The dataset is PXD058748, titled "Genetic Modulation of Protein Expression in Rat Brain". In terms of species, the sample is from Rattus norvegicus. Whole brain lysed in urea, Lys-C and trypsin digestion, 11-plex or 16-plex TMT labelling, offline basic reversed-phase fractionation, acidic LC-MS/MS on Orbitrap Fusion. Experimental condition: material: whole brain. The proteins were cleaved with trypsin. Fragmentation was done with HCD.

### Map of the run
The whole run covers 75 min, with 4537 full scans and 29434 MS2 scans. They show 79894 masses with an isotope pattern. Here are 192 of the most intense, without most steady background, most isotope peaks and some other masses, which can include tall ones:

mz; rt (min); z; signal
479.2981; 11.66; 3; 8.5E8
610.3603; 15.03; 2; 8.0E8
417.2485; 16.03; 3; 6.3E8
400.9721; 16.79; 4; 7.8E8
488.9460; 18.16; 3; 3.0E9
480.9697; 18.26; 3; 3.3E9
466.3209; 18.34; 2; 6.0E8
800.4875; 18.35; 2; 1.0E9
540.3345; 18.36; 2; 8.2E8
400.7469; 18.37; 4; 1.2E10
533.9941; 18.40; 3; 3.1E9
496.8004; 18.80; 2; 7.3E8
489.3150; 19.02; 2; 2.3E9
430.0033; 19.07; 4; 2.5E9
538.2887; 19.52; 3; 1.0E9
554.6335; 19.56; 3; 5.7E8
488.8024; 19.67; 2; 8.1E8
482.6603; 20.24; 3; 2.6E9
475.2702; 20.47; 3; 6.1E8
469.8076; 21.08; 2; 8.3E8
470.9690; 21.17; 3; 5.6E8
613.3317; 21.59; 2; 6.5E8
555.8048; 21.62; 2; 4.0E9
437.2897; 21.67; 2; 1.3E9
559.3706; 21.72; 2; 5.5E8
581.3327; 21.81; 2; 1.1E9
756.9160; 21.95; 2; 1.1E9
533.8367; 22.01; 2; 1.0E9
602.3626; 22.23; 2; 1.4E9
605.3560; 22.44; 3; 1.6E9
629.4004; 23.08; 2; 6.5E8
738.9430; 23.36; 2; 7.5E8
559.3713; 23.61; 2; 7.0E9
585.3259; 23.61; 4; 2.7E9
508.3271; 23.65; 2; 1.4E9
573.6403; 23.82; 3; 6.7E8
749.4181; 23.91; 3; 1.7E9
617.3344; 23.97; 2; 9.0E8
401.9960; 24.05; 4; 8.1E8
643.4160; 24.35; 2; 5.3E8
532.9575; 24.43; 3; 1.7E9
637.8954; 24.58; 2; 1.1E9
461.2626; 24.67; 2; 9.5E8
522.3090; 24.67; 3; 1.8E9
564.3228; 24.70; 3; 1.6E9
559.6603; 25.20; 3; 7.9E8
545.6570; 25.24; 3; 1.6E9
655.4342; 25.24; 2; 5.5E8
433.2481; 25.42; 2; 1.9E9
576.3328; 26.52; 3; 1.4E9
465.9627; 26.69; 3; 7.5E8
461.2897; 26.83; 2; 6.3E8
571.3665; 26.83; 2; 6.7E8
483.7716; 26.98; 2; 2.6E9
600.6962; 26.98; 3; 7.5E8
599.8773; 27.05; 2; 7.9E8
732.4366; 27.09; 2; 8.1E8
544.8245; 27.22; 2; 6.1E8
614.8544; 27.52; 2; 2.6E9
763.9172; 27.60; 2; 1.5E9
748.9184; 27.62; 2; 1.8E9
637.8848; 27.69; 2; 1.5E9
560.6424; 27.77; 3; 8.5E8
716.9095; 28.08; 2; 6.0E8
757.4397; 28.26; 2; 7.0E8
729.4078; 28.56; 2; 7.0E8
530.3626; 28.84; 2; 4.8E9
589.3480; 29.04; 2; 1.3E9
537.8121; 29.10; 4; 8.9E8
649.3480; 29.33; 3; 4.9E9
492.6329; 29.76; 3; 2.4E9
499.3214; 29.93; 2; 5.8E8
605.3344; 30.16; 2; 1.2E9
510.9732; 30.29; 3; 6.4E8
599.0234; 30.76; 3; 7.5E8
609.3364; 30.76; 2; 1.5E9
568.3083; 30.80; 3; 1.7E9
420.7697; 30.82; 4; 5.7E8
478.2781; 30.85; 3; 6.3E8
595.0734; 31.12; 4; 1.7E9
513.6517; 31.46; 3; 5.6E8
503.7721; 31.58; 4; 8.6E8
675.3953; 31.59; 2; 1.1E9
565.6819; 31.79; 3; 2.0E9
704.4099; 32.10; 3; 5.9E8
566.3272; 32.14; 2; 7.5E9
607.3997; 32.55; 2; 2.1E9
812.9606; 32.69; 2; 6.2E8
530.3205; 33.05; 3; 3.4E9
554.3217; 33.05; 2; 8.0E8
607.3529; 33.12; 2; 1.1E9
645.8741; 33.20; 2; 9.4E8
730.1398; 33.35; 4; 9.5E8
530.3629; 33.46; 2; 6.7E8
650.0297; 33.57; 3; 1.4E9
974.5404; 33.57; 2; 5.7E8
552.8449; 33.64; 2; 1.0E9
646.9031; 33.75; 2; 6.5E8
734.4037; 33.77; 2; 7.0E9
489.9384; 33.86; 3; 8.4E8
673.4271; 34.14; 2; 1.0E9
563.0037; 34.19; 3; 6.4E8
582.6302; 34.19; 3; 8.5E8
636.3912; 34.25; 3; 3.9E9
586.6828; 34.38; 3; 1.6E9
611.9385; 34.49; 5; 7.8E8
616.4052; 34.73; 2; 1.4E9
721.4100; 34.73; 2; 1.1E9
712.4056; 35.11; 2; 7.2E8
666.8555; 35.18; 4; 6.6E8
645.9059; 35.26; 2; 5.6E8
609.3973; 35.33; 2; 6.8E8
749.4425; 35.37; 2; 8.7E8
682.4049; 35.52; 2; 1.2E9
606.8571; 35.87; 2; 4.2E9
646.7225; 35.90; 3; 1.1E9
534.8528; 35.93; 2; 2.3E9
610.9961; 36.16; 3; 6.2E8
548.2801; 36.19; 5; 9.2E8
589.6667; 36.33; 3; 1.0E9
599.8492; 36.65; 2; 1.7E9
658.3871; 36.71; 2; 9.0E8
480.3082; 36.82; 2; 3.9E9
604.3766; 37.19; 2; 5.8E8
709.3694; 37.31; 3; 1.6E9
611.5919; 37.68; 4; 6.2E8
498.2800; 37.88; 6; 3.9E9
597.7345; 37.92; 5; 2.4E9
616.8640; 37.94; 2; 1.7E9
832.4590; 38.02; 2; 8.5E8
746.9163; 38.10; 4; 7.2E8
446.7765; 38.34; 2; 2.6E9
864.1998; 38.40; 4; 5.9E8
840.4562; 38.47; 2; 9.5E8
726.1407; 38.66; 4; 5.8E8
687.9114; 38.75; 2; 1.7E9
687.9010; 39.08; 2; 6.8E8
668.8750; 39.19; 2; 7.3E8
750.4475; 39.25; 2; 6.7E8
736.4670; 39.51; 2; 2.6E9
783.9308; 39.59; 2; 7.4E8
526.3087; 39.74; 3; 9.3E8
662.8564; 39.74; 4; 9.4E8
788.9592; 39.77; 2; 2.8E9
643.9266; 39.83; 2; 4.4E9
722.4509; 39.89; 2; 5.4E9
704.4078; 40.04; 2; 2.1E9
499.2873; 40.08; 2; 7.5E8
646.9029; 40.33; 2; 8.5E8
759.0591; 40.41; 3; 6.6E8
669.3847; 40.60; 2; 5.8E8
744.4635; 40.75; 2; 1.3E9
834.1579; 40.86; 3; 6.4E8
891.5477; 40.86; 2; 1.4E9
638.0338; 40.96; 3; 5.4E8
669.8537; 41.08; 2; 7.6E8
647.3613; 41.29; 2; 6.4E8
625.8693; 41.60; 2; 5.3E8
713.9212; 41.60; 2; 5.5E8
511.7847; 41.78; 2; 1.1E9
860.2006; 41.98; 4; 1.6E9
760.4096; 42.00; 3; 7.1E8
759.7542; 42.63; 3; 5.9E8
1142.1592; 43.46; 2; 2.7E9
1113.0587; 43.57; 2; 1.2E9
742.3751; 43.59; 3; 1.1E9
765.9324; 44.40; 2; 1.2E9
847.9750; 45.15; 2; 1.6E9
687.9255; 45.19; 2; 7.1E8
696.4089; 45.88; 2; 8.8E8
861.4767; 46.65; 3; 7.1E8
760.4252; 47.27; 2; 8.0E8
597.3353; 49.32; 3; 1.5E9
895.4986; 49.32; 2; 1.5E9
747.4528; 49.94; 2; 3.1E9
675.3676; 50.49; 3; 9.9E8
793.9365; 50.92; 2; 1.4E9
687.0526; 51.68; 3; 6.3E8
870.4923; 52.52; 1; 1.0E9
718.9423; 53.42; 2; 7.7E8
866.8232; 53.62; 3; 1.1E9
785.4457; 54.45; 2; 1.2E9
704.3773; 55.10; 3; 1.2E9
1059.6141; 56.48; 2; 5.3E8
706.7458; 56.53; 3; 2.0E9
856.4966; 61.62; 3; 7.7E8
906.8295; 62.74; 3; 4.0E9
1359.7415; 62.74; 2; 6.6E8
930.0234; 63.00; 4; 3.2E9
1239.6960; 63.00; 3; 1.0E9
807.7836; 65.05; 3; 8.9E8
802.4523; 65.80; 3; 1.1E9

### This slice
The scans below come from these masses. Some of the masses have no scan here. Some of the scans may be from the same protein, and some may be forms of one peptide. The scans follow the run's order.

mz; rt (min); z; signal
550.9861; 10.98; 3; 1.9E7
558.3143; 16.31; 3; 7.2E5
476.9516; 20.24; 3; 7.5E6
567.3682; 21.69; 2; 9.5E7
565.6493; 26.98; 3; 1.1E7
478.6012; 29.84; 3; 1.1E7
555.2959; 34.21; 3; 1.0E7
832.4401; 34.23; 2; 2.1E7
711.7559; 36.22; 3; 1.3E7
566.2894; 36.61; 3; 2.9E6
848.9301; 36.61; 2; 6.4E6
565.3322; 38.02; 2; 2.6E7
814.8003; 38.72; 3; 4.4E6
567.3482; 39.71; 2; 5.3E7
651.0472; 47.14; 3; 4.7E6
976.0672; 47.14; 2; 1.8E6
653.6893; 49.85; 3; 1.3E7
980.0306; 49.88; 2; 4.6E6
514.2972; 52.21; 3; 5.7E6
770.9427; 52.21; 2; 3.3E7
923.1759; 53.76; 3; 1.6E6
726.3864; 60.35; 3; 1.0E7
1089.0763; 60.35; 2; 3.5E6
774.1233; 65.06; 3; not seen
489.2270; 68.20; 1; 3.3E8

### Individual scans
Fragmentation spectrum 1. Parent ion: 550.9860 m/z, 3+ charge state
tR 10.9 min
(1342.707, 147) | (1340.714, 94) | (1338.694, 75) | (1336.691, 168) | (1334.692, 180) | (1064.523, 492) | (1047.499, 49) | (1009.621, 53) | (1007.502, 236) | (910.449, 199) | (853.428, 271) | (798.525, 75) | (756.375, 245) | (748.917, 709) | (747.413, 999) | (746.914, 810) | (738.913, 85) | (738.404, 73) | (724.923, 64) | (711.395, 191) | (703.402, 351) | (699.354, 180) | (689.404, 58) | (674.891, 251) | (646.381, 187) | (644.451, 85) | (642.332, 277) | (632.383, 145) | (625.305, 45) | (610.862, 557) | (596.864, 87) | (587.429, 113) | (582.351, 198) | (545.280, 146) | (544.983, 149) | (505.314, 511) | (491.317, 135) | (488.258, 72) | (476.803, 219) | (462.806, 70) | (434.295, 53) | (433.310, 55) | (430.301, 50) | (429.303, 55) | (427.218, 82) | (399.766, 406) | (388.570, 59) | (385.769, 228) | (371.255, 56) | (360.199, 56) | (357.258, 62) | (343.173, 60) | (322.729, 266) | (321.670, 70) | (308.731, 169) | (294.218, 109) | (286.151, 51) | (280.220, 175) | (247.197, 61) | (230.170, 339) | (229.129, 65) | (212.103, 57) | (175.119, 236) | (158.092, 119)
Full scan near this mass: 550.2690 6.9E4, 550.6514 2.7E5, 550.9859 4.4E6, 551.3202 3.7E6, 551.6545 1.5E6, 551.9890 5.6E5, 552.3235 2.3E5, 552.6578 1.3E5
Putative peptide: [TMT6plex]-K[TMT6plex]GPGPGGPGGAGGAR (0.99)
Source protein: Neurogranin (Nrgn, Q04940)
Peak identities: b10++ at 610.862; b7++ at 505.314; y14 at 1064.523; b4++ at 399.766; b13++ at 703.402; tag ion at 230.170; y8 at 642.332; y11 at 853.428; b2++ at 322.729; b12++ at 674.891; y10 at 756.375; y13 at 1007.502; y1 at 175.119; b6++ at 476.803; y12 at 910.449; b9++ at 582.351; b11++ at 646.381; y9 at 699.354; p-H2O+++ at 544.983; y7 at 545.280; y1-NH3 at 158.092; b1 at 587.429; b1++ at 294.218; b14++ at 738.913; b2 at 644.451; y11++ at 427.218; b4 at 798.525; y6 at 488.258; y8++ at 321.670; y2-NH3 at 229.129; y4-NH3 at 343.173; internal GPG at 212.103; y4 at 360.199; b3++ at 371.255; b7 at 1009.621; y3-NH3 at 286.151; y14-NH3 at 1047.499; y8-NH3 at 625.305

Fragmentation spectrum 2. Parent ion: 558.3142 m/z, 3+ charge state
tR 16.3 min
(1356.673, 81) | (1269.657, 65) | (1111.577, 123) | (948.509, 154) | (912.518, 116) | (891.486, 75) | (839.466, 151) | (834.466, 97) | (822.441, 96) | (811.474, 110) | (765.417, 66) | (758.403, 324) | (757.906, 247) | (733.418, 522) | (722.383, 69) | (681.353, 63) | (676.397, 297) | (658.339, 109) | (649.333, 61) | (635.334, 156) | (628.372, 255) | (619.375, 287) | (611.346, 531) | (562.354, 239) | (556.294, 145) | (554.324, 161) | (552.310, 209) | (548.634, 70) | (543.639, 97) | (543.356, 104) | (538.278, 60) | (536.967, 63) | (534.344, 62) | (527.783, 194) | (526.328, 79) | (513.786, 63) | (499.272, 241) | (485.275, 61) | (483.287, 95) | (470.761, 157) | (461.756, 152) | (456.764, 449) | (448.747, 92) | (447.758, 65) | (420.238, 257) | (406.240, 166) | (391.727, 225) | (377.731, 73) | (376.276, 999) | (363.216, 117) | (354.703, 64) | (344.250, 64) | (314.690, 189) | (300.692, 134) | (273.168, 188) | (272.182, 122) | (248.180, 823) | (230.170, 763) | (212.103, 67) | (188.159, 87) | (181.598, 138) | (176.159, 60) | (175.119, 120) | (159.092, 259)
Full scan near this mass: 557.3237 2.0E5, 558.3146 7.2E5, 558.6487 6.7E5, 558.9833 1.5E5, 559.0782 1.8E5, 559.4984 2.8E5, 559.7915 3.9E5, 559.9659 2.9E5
Putative peptide: [TMT6plex]-RGGAGPGGTGGGWK[TMT6plex] (0.99)
Source protein: Golgi apparatus protein 1 (Glg1, Q62638)
Peak identities: y1 at 376.276; tag ion at 230.170; b5-NH3 at 611.346; y5 at 733.418; y4 at 676.397; y3 at 619.375; imm. W at 159.092; b8++ at 420.238; b5 at 628.372; b10++ at 499.272; y2 at 562.354; b7++ at 391.727; p-H2O+++ at 552.310; b11++ at 527.783; b5++ at 314.690; y2-NH3++ at 273.168; b4-NH3 at 554.324; b9++ at 470.761; y13-H2O++ at 635.334; y8 at 948.509; b9-H2O++ at 461.756; b8 at 839.466; b12++ at 556.294; b12 at 1111.577; b6++ at 363.216; a8 at 811.474; y6 at 834.466; b8-NH3 at 822.441; b3-NH3 at 483.287; y7 at 891.486; internal GPG at 212.103; b7-NH3 at 765.417; y13-H2O at 1269.657; b6-NH3++ at 354.703; b13++ at 649.333

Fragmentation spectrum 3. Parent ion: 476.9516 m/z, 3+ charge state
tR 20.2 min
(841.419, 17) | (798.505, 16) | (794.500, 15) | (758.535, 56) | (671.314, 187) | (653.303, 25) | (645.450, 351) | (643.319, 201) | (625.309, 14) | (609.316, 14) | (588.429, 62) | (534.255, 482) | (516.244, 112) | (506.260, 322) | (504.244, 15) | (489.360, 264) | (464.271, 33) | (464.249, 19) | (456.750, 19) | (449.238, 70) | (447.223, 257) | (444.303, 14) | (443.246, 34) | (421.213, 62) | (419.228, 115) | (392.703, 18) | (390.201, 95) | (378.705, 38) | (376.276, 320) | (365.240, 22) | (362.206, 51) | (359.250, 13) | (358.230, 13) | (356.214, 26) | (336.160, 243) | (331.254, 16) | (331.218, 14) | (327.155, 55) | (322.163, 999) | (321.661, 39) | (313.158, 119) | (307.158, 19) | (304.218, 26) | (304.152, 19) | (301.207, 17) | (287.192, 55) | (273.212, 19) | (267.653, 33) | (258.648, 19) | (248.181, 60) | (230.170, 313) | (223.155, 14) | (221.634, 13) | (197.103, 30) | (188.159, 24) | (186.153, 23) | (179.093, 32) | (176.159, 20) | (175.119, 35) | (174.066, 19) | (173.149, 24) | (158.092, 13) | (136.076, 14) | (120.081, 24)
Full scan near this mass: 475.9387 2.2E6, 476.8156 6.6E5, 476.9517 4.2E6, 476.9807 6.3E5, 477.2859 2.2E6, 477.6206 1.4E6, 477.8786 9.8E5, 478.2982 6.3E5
Putative peptide: [TMT6plex]-GC[Carbamidomethyl]SHIGVLK[TMT6plex] (0.99)
Source protein: Patatin-like phospholipase domain containing 6 (Pnpla6, M0R715)
Peak identities: b3 at 534.255; y4 at 645.450; a3 at 506.260; y1 at 376.276; tag ion at 230.170; y2 at 489.360; b2 at 447.223; b4++ at 336.160; a4 at 643.319; b4 at 671.314; a2 at 419.228; b3-H2O at 516.244; b6++ at 421.213; y3 at 588.429; y5 at 758.535; b1 at 287.192; b4-H2O++ at 327.155; b4-H2O at 653.303; b5++ at 392.703; b6 at 841.419; y1-NH3 at 359.250

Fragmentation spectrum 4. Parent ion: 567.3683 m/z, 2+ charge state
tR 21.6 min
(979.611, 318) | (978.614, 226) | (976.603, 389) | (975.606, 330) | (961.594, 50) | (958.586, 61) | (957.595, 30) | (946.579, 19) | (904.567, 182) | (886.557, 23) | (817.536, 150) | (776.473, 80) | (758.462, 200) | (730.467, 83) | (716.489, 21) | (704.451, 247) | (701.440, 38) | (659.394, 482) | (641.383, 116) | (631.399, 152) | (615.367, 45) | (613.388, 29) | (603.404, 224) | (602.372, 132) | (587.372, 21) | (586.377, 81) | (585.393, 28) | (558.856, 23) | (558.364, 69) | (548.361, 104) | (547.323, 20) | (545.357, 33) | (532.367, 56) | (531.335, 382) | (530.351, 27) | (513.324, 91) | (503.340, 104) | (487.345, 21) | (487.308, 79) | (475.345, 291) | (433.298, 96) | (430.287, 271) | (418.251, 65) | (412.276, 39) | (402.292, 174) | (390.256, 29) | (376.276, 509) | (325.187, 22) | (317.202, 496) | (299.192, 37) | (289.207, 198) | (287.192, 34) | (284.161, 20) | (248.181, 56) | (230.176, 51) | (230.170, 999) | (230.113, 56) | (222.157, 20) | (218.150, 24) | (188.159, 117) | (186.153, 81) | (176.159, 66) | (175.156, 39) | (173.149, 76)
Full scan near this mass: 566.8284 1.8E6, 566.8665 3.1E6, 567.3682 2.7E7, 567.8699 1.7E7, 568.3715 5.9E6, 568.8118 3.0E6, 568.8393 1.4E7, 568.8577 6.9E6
Putative peptide: [TMT6plex]-STLAVGK[TMT6plex] (0.99)
Source protein: Transmembrane protein 132B (Tmem132b, A0A0G2K3D9)
Peak identities: tag ion at 230.170; y1 at 376.276; b1 at 317.202; b3 at 531.335; y4 at 603.404; b6 at 758.462; a1 at 289.207; y6 at 817.536; b4 at 602.372; a3 at 503.340; y2 at 433.298; b3-H2O at 513.324; a6 at 730.467; y4-NH3 at 586.377; p-H2O++ at 558.364; b2 at 418.251; y3 at 532.367; b5 at 701.440; a2 at 390.256; y4-H2O at 585.393; p-NH3++ at 558.856; y5 at 716.489

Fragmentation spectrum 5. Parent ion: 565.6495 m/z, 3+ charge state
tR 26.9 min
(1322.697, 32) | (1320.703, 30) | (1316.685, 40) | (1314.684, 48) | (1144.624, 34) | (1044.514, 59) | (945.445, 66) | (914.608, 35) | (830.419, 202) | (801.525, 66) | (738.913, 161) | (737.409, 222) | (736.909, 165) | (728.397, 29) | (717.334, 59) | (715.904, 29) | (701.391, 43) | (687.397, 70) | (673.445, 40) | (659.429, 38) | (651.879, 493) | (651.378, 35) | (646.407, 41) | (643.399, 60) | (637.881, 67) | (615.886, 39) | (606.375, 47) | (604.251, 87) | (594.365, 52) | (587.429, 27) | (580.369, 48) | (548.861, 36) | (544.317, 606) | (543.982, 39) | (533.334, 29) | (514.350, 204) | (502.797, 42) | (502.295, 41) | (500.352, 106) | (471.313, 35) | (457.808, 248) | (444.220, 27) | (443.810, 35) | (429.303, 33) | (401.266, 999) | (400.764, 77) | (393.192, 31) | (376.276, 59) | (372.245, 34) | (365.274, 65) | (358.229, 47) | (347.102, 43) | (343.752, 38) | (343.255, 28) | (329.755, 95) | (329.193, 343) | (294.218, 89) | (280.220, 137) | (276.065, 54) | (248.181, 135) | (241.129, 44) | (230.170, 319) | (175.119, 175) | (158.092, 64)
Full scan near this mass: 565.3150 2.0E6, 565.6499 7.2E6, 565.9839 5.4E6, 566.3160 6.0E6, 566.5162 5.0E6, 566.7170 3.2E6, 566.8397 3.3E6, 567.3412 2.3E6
Putative peptide: [TMT6plex]-K[TMT6plex]VDLIC[Carbamidomethyl]DAM[Oxidation]R (0.99)
Source protein: Elongator complex protein 1 (Elp1, Q8VHU4)
Peak identities: b3++ at 401.266; p-CH4SO+++ at 544.317; b7++ at 651.879; y3-CH4SO at 329.193; tag ion at 230.170; b4++ at 457.808; b5++ at 514.350; y7-CH4SO at 830.419; y1 at 175.119; b1++ at 294.218; y5-CH4SO at 604.251; b8++ at 687.397; b3 at 801.525; y8-CH4SO at 945.445; y1-NH3 at 158.092; y6-CH4SO at 717.334; y9-CH4SO at 1044.514; b6++ at 594.365; internal C[Carbamidomethyl]DA at 347.102; b2++ at 343.752; b4 at 914.608; y3 at 393.192; b1 at 587.429; y4-CH4SO at 444.220

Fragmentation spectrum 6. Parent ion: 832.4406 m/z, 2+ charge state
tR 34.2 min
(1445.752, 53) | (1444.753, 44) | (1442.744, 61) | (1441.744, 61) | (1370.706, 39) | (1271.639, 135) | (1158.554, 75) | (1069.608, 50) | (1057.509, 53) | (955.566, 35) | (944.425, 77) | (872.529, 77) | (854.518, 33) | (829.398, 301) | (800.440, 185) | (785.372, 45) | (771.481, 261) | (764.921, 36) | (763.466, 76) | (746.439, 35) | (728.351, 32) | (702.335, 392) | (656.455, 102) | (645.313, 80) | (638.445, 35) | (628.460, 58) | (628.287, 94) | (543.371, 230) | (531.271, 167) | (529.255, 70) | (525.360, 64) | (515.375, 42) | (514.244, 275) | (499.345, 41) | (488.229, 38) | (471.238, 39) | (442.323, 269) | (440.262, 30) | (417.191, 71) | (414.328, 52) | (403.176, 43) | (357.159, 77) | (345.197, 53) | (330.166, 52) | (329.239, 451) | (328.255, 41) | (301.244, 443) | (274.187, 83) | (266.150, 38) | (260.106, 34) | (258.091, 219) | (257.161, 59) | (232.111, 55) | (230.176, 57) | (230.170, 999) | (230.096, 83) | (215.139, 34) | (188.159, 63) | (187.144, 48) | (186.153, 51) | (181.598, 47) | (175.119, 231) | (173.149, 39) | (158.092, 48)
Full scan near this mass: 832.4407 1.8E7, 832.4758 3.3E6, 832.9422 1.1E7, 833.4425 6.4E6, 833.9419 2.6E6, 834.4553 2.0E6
Putative peptide: [TMT6plex]-VLTLDTM[Oxidation]NPC[Carbamidomethyl]VR (0.99)
Source protein: Alanine aminotransferase 1 (Gpt, P25409)
Peak identities: tag ion at 230.170; b1 at 329.239; a1 at 301.244; y7-CH4SO at 829.398; y4-NH3 at 514.244; b2 at 442.323; b5 at 771.481; y1 at 175.119; b3 at 543.371; internal PC[Carbamidomethyl] at 258.091; p-CH4SO++ at 800.440; y4 at 531.271; y11-CH4SO at 1271.639; b4 at 656.455; y5-NH3 at 628.287; internal PC[Carbamidomethyl]-CO at 230.096; y2 at 274.187; y5 at 645.313; y8-CH4SO at 944.425; internal PC[Carbamidomethyl]V at 357.159; b6 at 872.529; y10-CH4SO at 1158.554; y3-NH3 at 417.191; b3-H2O at 525.360; y2-NH3 at 257.161; a4 at 628.460; internal C[Carbamidomethyl]V-CO at 232.111; y9-CH4SO at 1057.509; internal TLD at 330.166; a2 at 414.328; b8-CH4SO at 1069.608; internal LT-CO at 187.144; y1-NH3 at 158.092; a3 at 515.375; b7-CH4SO at 955.566; b4-H2O at 638.445; internal C[Carbamidomethyl]V at 260.106; internal LT at 215.139; b6-H2O at 854.518; y6-CH4SO at 728.351

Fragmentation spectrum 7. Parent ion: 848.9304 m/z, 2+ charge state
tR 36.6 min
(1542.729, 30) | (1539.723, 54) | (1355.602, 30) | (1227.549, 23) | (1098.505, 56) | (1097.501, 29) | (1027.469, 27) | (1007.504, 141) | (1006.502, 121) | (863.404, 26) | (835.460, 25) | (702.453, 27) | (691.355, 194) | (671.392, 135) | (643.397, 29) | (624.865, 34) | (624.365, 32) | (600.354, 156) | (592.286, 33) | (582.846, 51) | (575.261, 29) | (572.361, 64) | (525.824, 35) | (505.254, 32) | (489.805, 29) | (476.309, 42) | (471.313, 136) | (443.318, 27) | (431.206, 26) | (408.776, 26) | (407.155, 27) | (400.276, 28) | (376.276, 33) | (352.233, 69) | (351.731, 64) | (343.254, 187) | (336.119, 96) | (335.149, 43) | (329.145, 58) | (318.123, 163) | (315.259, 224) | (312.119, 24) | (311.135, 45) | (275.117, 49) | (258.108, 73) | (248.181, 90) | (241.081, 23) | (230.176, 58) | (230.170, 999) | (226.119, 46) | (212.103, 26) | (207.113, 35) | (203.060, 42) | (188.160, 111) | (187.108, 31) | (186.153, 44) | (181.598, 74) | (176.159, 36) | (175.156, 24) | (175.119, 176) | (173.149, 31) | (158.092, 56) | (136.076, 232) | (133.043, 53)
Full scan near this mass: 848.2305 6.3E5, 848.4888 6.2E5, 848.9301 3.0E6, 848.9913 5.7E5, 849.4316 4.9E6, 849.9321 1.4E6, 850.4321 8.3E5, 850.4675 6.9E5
Putative peptide: [TMT6plex]-IQEAYGDVSGLC[Carbamidomethyl]R (0.99)
Source protein: Plasma membrane calcium-transporting ATPase 3 (Atp2b3, Q64568)
Peak identities: tag ion at 230.170; imm. Y at 136.076; a1 at 315.259; y6 at 691.355; b1 at 343.254; y1 at 175.119; y2-NH3 at 318.123; b3 at 600.354; b7 M+1 at 1007.504; b2 at 471.313; b4 at 671.392; b7 at 1006.502; internal YGD at 336.119; internal QE at 258.108; a3 at 572.361; internal QEA at 329.145; y1-NH3 at 158.092; imm. C(cam) at 133.043; internal QEA-H2O at 311.135; y2 at 335.149; y5 at 592.286; y4 at 505.254; internal VS at 187.108; y10 at 1097.501; a4 at 643.397; y5-NH3 at 575.261; internal AYGD at 407.155; a2 at 443.318; y8 at 863.404; y3-NH3 at 431.206

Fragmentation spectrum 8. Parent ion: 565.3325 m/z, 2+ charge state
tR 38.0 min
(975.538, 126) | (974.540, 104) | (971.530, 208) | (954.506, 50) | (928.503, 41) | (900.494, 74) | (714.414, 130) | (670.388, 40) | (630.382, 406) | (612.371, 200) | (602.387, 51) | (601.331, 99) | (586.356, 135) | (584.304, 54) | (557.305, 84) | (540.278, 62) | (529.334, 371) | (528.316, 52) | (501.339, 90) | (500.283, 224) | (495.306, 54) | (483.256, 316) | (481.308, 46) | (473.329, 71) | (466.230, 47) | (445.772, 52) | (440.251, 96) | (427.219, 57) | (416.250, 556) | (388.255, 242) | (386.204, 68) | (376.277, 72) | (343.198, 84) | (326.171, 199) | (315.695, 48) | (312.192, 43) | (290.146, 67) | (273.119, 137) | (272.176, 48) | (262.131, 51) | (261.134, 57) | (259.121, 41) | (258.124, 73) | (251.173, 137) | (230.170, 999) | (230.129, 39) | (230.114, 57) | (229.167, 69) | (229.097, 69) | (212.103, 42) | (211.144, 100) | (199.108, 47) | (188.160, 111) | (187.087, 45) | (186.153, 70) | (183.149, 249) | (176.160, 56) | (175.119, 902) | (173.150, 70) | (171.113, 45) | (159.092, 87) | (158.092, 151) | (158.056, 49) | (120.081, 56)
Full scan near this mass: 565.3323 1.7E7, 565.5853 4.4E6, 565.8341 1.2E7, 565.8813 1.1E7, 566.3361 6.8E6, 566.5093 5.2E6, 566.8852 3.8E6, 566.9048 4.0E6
Putative peptide: [TMT6plex]-WITPLDR (0.98)
Source protein: Guided entry of tail-anchored proteins factor 1 (Get1, Q6P6S5)
Peak identities: tag ion at 230.170; y1 at 175.119; b1 at 416.250; b3 at 630.382; b2 at 529.334; y4-NH3 at 483.256; internal PL-CO at 183.149; a1 at 388.255; y4 at 500.283; b3-H2O at 612.371; internal PLD at 326.171; y1-NH3 at 158.092; y2-NH3 at 273.119; y6 at 714.414; internal PL at 211.144; y5 at 601.331; a2 at 501.339; imm. W at 159.092; y3-NH3 at 386.204; y2 at 290.146; internal TPLD at 427.219; y5-NH3 at 584.304; a3 at 602.387; internal TP at 199.108; internal TP-CO at 171.113; internal ITP at 312.192

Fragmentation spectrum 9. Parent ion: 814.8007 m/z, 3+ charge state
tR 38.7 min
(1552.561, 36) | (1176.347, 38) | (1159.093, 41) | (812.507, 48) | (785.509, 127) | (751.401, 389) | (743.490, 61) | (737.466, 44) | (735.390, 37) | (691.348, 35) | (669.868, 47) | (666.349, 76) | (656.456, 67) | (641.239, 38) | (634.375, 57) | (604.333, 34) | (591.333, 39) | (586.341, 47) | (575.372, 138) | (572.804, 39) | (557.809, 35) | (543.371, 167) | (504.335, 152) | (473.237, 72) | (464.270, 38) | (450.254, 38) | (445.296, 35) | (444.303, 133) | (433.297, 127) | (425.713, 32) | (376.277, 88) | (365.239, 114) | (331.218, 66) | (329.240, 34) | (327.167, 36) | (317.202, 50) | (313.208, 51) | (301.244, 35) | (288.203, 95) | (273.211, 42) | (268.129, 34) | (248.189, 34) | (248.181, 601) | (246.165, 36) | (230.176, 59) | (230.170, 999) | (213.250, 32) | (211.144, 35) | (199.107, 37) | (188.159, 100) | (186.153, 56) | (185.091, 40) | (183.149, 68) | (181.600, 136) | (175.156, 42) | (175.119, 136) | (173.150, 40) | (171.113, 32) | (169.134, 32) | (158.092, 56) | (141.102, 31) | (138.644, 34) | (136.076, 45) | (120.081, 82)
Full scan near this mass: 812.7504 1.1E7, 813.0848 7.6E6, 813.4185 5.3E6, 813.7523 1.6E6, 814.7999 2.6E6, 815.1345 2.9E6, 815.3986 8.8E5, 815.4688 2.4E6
Putative peptide: [TMT6plex]-TLVLSSSPTSPTQEPLAAGK[TMT6plex] (0.99)
Source protein: Rab-3A-interacting protein (Rab3ip, Q62739)
Peak identities: tag ion at 230.170; b3 at 543.371; y3 at 504.335; y4 at 575.372; b2 at 444.303; y2 at 433.297; y6 at 785.509; y1 at 376.277; internal PTQEPL at 666.349; b4 at 656.456; b1 at 331.218; b5 at 743.490; b6-H2O at 812.507; internal PTQ at 327.167

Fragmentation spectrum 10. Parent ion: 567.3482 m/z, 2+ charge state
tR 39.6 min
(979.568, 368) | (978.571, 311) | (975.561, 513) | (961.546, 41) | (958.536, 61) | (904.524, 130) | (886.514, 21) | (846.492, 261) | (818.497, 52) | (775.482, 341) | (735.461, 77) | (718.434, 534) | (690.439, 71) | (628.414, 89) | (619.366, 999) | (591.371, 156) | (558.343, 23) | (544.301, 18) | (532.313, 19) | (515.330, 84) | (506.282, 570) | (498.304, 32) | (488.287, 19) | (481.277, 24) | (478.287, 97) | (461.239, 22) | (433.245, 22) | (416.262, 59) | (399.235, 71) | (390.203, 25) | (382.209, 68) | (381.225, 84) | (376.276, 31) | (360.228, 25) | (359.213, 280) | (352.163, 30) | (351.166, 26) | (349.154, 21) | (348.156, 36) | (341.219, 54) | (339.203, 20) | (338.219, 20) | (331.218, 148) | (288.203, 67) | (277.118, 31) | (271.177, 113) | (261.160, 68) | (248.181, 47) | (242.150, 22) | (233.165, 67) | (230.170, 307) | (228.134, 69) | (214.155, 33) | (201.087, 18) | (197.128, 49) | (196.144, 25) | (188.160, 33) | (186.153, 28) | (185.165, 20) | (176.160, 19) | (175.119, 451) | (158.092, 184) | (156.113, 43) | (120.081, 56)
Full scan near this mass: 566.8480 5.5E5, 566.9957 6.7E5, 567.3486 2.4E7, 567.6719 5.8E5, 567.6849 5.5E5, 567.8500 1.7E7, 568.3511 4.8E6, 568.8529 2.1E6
Putative peptide: [TMT6plex]-EFLVQLR (0.99)
Source protein: E3 ubiquitin-protein ligase TRIM9 (Trim9, Q91ZY8)
Peak identities: b3 at 619.366; b2 at 506.282; b4 at 718.434; y1 at 175.119; y6 at 775.482; tag ion at 230.170; b1 at 359.213; b5 at 846.492; y1-NH3 at 158.092; a3 at 591.371; a1 at 331.218; y2-NH3 at 271.177; a2 at 478.287; y5 at 628.414; y4 at 515.330; a4 at 690.439; y3-NH3 at 399.235; internal VQ at 228.134; internal FL at 261.160; internal FL-CO at 233.165; y2 at 288.203; y3 at 416.262; imm. F at 120.081; internal LVQ at 341.219; a5 at 818.497; internal QL-CO at 214.155; y4-NH3 at 498.304; internal FLV at 360.228; p-H2O++ at 558.343; internal QL at 242.150; internal FLVQ at 488.287

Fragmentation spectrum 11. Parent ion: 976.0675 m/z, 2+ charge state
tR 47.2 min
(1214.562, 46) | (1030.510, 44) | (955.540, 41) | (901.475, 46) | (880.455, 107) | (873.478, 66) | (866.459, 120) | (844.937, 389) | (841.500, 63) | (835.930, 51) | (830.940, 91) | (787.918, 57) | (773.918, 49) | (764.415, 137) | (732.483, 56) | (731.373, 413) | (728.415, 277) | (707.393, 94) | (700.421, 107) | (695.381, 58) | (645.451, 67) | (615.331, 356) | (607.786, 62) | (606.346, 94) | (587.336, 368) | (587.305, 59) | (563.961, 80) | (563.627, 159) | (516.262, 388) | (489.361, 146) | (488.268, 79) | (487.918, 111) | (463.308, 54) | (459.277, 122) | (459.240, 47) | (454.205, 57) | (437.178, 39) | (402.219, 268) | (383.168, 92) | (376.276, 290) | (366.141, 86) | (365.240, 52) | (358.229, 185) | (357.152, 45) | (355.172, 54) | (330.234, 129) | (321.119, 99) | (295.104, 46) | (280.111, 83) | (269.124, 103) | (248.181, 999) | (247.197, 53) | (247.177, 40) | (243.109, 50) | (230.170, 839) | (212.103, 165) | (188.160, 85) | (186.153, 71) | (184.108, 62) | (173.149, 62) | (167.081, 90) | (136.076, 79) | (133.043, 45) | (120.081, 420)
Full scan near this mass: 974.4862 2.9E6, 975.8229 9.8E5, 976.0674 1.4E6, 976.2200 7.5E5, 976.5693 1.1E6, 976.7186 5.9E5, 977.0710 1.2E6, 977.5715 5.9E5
Putative peptide: [TMT6plex]-GDNVLINTYSGVLK[TMT6plex] (0.99)
Source protein: mitogen-activated protein kinase kinase kinase (Map3k5, A0A8I6AEL0)
Peak identities: tag ion at 230.170; b3 at 516.262; a4 at 587.336; b4 at 615.331; y1 at 376.276; b5 at 728.415; b2 at 402.219; y2 at 489.361; a5 at 700.421; a3 at 488.268; imm. Y at 136.076; y4 at 645.451; b6 at 841.500; y5 at 732.483; b7 at 955.540

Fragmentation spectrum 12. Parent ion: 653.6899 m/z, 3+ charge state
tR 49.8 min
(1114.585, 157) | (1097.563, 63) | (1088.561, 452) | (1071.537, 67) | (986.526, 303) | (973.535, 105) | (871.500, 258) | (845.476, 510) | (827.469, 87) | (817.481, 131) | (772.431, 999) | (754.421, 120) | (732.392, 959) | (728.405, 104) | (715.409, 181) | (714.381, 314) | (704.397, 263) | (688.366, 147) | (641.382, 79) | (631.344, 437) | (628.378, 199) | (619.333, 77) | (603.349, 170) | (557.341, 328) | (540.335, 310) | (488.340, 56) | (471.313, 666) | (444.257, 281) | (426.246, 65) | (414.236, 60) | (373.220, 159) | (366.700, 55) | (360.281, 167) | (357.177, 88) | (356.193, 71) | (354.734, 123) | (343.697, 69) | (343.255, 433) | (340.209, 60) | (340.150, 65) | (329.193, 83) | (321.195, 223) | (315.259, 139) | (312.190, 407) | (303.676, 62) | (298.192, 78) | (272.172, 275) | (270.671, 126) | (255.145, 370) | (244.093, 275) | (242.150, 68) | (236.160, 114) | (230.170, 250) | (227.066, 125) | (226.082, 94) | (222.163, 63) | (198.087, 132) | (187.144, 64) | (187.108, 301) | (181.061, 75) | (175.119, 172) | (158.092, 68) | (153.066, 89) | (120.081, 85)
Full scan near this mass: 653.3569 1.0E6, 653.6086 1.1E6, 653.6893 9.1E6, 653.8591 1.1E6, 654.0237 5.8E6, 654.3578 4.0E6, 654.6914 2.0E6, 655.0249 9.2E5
Putative peptide: [TMT6plex]-IQC[Carbamidomethyl]TLQDVGSALATPR (0.99)
Source protein: Metabolism of cobalamin associated B (Mmab, A0ABK0L5G5)
Peak identities: y8 at 772.431; b4 at 732.392; b2 at 471.313; b5 at 845.476; b7 at 1088.561; b3 at 631.344; b1 at 343.255; y2-NH3 at 255.145; y5 at 557.341; b4-H2O at 714.381; y10 at 986.526; y4 at 444.257; internal QD at 244.093; y2 at 272.172; a4 at 704.397; y9 at 871.500; tag ion at 230.170; y6 at 628.378; y7 at 715.409; y1 at 175.119; a3 at 603.349; y3 at 373.220; y11 at 1114.585; a1 at 315.259; a5 at 817.481; y8-H2O at 754.421; b6 at 973.535; internal LQD at 357.177; b5-H2O at 827.469; y3-NH3 at 356.193; internal LQ at 242.150; y1-NH3 at 158.092; b7-NH3 at 1071.537; y4-H2O at 426.246; y11-NH3 at 1097.563

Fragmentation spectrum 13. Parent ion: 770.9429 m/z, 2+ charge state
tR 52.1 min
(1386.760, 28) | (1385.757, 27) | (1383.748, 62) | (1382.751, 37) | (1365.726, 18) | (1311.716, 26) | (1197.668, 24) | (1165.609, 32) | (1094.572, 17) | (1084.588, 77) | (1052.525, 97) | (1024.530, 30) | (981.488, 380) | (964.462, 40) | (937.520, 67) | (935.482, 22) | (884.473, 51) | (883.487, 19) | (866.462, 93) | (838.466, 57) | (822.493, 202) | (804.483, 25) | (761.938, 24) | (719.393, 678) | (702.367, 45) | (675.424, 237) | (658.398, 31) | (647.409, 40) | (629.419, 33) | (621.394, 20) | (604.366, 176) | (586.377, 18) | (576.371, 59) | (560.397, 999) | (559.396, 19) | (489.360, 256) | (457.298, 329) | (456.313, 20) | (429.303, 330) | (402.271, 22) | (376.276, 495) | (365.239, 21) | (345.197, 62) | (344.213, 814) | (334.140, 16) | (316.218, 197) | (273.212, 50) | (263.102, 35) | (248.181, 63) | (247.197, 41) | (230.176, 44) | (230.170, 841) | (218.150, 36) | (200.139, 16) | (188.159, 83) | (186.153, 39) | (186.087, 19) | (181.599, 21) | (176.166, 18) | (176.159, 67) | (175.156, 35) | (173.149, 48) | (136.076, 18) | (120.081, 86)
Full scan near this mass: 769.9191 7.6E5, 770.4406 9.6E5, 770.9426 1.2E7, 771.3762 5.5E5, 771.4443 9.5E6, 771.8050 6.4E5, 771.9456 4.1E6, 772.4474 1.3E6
Putative peptide: [TMT6plex]-NIFVM[Oxidation]SDIK[TMT6plex] (0.99)
Source protein: Cilia and flagella associated protein 54 (Cfap54, A0A8I5ZKH9)
Peak identities: tag ion at 230.170; b1 at 344.213; y1 at 376.276; a2 at 429.303; b2 at 457.298; y2 at 489.360; a1 at 316.218; b3 at 604.366; b7 at 1052.525; imm. F at 120.081; y7 at 1084.588; b6 at 937.520; a3 at 576.371; y5 at 838.466; b8 at 1165.609; a7 at 1024.530; y8 at 1197.668; p-H2O++ at 761.938; y3-H2O at 586.377

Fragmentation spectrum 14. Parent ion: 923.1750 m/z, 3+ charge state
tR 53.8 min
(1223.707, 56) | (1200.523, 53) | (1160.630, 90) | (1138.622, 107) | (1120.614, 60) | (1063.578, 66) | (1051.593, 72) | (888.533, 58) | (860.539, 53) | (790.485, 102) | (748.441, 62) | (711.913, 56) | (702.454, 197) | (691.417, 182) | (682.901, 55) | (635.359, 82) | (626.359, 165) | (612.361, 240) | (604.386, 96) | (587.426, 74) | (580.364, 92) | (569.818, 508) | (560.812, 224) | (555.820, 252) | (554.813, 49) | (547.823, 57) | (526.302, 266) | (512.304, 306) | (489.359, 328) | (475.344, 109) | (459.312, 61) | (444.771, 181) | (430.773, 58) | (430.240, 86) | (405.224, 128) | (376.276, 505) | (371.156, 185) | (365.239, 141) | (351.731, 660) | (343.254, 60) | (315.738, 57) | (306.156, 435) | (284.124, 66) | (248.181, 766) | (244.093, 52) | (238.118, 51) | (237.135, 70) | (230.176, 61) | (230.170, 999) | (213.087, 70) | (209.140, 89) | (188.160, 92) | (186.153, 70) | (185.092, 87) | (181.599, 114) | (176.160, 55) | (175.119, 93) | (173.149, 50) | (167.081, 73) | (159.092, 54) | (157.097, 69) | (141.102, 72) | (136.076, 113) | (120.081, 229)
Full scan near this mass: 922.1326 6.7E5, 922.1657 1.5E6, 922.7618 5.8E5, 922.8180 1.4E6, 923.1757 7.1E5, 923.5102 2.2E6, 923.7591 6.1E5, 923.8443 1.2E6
Putative peptide: [TMT6plex]-K[TMT6plex]DWYSILGADPSADVSDLK[TMT6plex] (0.99)
Source protein: DnaJ homolog subfamily C member 24 (Dnajc24, F1M2S2)
Peak identities: tag ion at 230.170; b2++ at 351.731; b5++ at 569.818; y1 at 376.276; y2 at 489.359; b4++ at 526.302; b5-H2O++ at 560.812; b2 at 702.454; internal ADPS at 371.156; y4 at 691.417; b3++ at 444.771; b6++ at 626.359; imm. Y at 136.076; b5 at 1138.622; y5 at 790.485; y3 at 604.386; y9 at 1160.630; internal PS at 185.092; b1 at 587.426; internal PS-H2O at 167.081; b4 at 1051.593; internal DP at 213.087; internal PS-CO at 157.097; y8 at 1063.578; internal ADP at 284.124; b5-H2O at 1120.614; b3 at 888.533; b7++ at 682.901; imm. W at 159.092; a3 at 860.539; internal GAD at 244.093

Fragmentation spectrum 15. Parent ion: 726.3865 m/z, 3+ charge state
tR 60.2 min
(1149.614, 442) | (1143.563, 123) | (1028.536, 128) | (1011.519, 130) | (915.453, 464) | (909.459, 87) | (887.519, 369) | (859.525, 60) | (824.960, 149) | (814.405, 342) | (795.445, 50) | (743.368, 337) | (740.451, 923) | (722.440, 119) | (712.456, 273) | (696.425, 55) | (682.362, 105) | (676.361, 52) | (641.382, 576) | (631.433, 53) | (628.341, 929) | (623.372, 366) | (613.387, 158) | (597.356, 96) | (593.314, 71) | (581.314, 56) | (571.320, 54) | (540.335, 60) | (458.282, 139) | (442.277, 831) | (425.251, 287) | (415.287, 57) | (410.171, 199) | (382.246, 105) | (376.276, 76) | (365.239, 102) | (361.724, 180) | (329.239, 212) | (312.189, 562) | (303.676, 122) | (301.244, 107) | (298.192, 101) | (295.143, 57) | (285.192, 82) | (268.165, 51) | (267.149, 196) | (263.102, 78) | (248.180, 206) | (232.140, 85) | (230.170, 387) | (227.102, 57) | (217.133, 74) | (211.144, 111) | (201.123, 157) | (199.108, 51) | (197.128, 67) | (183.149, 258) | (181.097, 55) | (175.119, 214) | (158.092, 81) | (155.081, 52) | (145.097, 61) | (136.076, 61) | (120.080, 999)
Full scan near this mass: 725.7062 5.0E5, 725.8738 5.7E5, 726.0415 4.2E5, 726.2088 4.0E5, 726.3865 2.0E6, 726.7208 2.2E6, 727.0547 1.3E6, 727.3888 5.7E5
Putative peptide: [TMT6plex]-VNPTVFFDITADGEPLGR (0.99)
Source protein: Peptidyl-prolyl cis-trans isomerase A (Ppia, P10111)
Peak identities: imm. F at 120.080; y6 at 628.341; b5 at 740.451; y4 at 442.277; b4 at 641.382; y9 at 915.453; b8 at 1149.614; tag ion at 230.170; b6 at 887.519; b4-H2O at 623.372; y8 at 814.405; y7 at 743.368; y4-NH3 at 425.251; a5 at 712.456; internal PL-CO at 183.149; y1 at 175.119; b1 at 329.239; internal FFD at 410.171; internal FF-CO at 267.149; a4 at 613.387; internal TV at 201.123; y10-NH3 at 1011.519; y10 at 1028.536; y11 at 1143.563; b5-H2O at 722.440; internal PL at 211.144; a1 at 301.244; y2 at 232.140; y1-NH3 at 158.092; internal FD at 263.102; b3 at 540.335; a6 at 859.525; a2 at 415.287; internal FF at 295.143; internal EP at 227.102; internal PT-H2O at 181.097; y5 at 571.320; internal PLG at 268.165; internal PT at 199.108

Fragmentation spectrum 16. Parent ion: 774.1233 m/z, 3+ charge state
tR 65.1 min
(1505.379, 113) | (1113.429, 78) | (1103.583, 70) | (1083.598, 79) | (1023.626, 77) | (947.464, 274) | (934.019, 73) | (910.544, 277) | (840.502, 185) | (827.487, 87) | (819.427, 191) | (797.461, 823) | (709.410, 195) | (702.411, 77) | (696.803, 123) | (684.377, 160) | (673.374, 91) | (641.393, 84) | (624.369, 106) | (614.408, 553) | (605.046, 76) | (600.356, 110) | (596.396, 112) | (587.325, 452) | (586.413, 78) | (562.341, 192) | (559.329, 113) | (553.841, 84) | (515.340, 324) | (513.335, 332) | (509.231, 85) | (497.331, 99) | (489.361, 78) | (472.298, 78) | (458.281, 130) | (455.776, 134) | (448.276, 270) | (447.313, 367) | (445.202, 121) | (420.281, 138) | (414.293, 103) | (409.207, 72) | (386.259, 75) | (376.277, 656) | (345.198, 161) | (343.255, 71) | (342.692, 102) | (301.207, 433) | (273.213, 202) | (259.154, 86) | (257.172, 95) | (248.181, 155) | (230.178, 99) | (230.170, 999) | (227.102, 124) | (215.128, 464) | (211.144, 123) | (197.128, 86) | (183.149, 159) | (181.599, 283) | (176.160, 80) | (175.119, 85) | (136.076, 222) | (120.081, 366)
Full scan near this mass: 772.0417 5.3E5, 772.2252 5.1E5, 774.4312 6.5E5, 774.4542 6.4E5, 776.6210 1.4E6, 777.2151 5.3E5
Putative peptide: [TMT6plex]-DLEPLILTIEEAIQHK[TMT6plex] (0.99)
Source protein: Aldehyde oxidase 1 (Aox1, Q9Z0U5)
Peak identities: tag ion at 230.170; b5 at 797.461; y1 at 376.277; b3 at 587.325; y2 at 513.335; b6 at 910.544; b1 at 345.198; b4 at 684.377; b2 at 458.281; a3 at 559.329; y3-NH3 at 624.369; y2++ at 257.172; y3 at 641.393; y7 at 1083.598; b7 at 1023.626

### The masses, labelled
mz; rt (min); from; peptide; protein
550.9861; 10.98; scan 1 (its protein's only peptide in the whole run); [TMT6plex]-K[TMT6plex]GPGPGGPGGAGGAR; Nrgn (rests on one peptide)
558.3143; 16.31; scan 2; [TMT6plex]-RGGAGPGGTGGGWK[TMT6plex]; Glg1
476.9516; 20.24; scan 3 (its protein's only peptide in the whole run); [TMT6plex]-GC[Carbamidomethyl]SHIGVLK[TMT6plex]; Pnpla6 (rests on one peptide)
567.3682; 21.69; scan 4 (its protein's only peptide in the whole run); [TMT6plex]-STLAVGK[TMT6plex]; Tmem132b (rests on one peptide)
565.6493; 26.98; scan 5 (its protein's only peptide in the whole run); [TMT6plex]-K[TMT6plex]VDLIC[Carbamidomethyl]DAM[Oxidation]R; Elp1 (rests on one peptide)
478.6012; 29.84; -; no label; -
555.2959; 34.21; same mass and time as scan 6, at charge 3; [TMT6plex]-VLTLDTM[Oxidation]NPC[Carbamidomethyl]VR; Gpt
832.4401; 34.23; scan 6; [TMT6plex]-VLTLDTM[Oxidation]NPC[Carbamidomethyl]VR; Gpt
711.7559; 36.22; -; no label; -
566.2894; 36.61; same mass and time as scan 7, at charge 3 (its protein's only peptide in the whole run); [TMT6plex]-IQEAYGDVSGLC[Carbamidomethyl]R; Atp2b3 (rests on one peptide)
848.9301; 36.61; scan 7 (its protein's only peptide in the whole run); [TMT6plex]-IQEAYGDVSGLC[Carbamidomethyl]R; Atp2b3 (rests on one peptide)
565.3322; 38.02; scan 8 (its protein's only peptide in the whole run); [TMT6plex]-WITPLDR; Get1 (rests on one peptide)
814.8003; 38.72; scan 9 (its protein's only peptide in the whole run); [TMT6plex]-TLVLSSSPTSPTQEPLAAGK[TMT6plex]; Rab3ip (rests on one peptide)
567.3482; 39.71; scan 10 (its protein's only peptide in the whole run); [TMT6plex]-EFLVQLR; Trim9 (rests on one peptide)
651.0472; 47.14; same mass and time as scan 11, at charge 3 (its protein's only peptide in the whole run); [TMT6plex]-GDNVLINTYSGVLK[TMT6plex]; Map3k5 (rests on one peptide)
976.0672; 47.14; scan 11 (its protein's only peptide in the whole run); [TMT6plex]-GDNVLINTYSGVLK[TMT6plex]; Map3k5 (rests on one peptide)
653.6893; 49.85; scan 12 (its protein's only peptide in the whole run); [TMT6plex]-IQC[Carbamidomethyl]TLQDVGSALATPR; Mmab (rests on one peptide)
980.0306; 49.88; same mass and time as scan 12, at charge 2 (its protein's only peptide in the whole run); [TMT6plex]-IQC[Carbamidomethyl]TLQDVGSALATPR; Mmab (rests on one peptide)
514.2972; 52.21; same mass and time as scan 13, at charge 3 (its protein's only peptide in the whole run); [TMT6plex]-NIFVM[Oxidation]SDIK[TMT6plex]; Cfap54 (rests on one peptide)
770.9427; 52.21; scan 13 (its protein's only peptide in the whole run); [TMT6plex]-NIFVM[Oxidation]SDIK[TMT6plex]; Cfap54 (rests on one peptide)
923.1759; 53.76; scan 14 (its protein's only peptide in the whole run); [TMT6plex]-K[TMT6plex]DWYSILGADPSADVSDLK[TMT6plex]; Dnajc24 (rests on one peptide)
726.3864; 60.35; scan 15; [TMT6plex]-VNPTVFFDITADGEPLGR; Ppia
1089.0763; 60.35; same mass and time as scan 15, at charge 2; [TMT6plex]-VNPTVFFDITADGEPLGR; Ppia
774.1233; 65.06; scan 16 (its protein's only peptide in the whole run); [TMT6plex]-DLEPLILTIEEAIQHK[TMT6plex]; Aox1 (rests on one peptide)
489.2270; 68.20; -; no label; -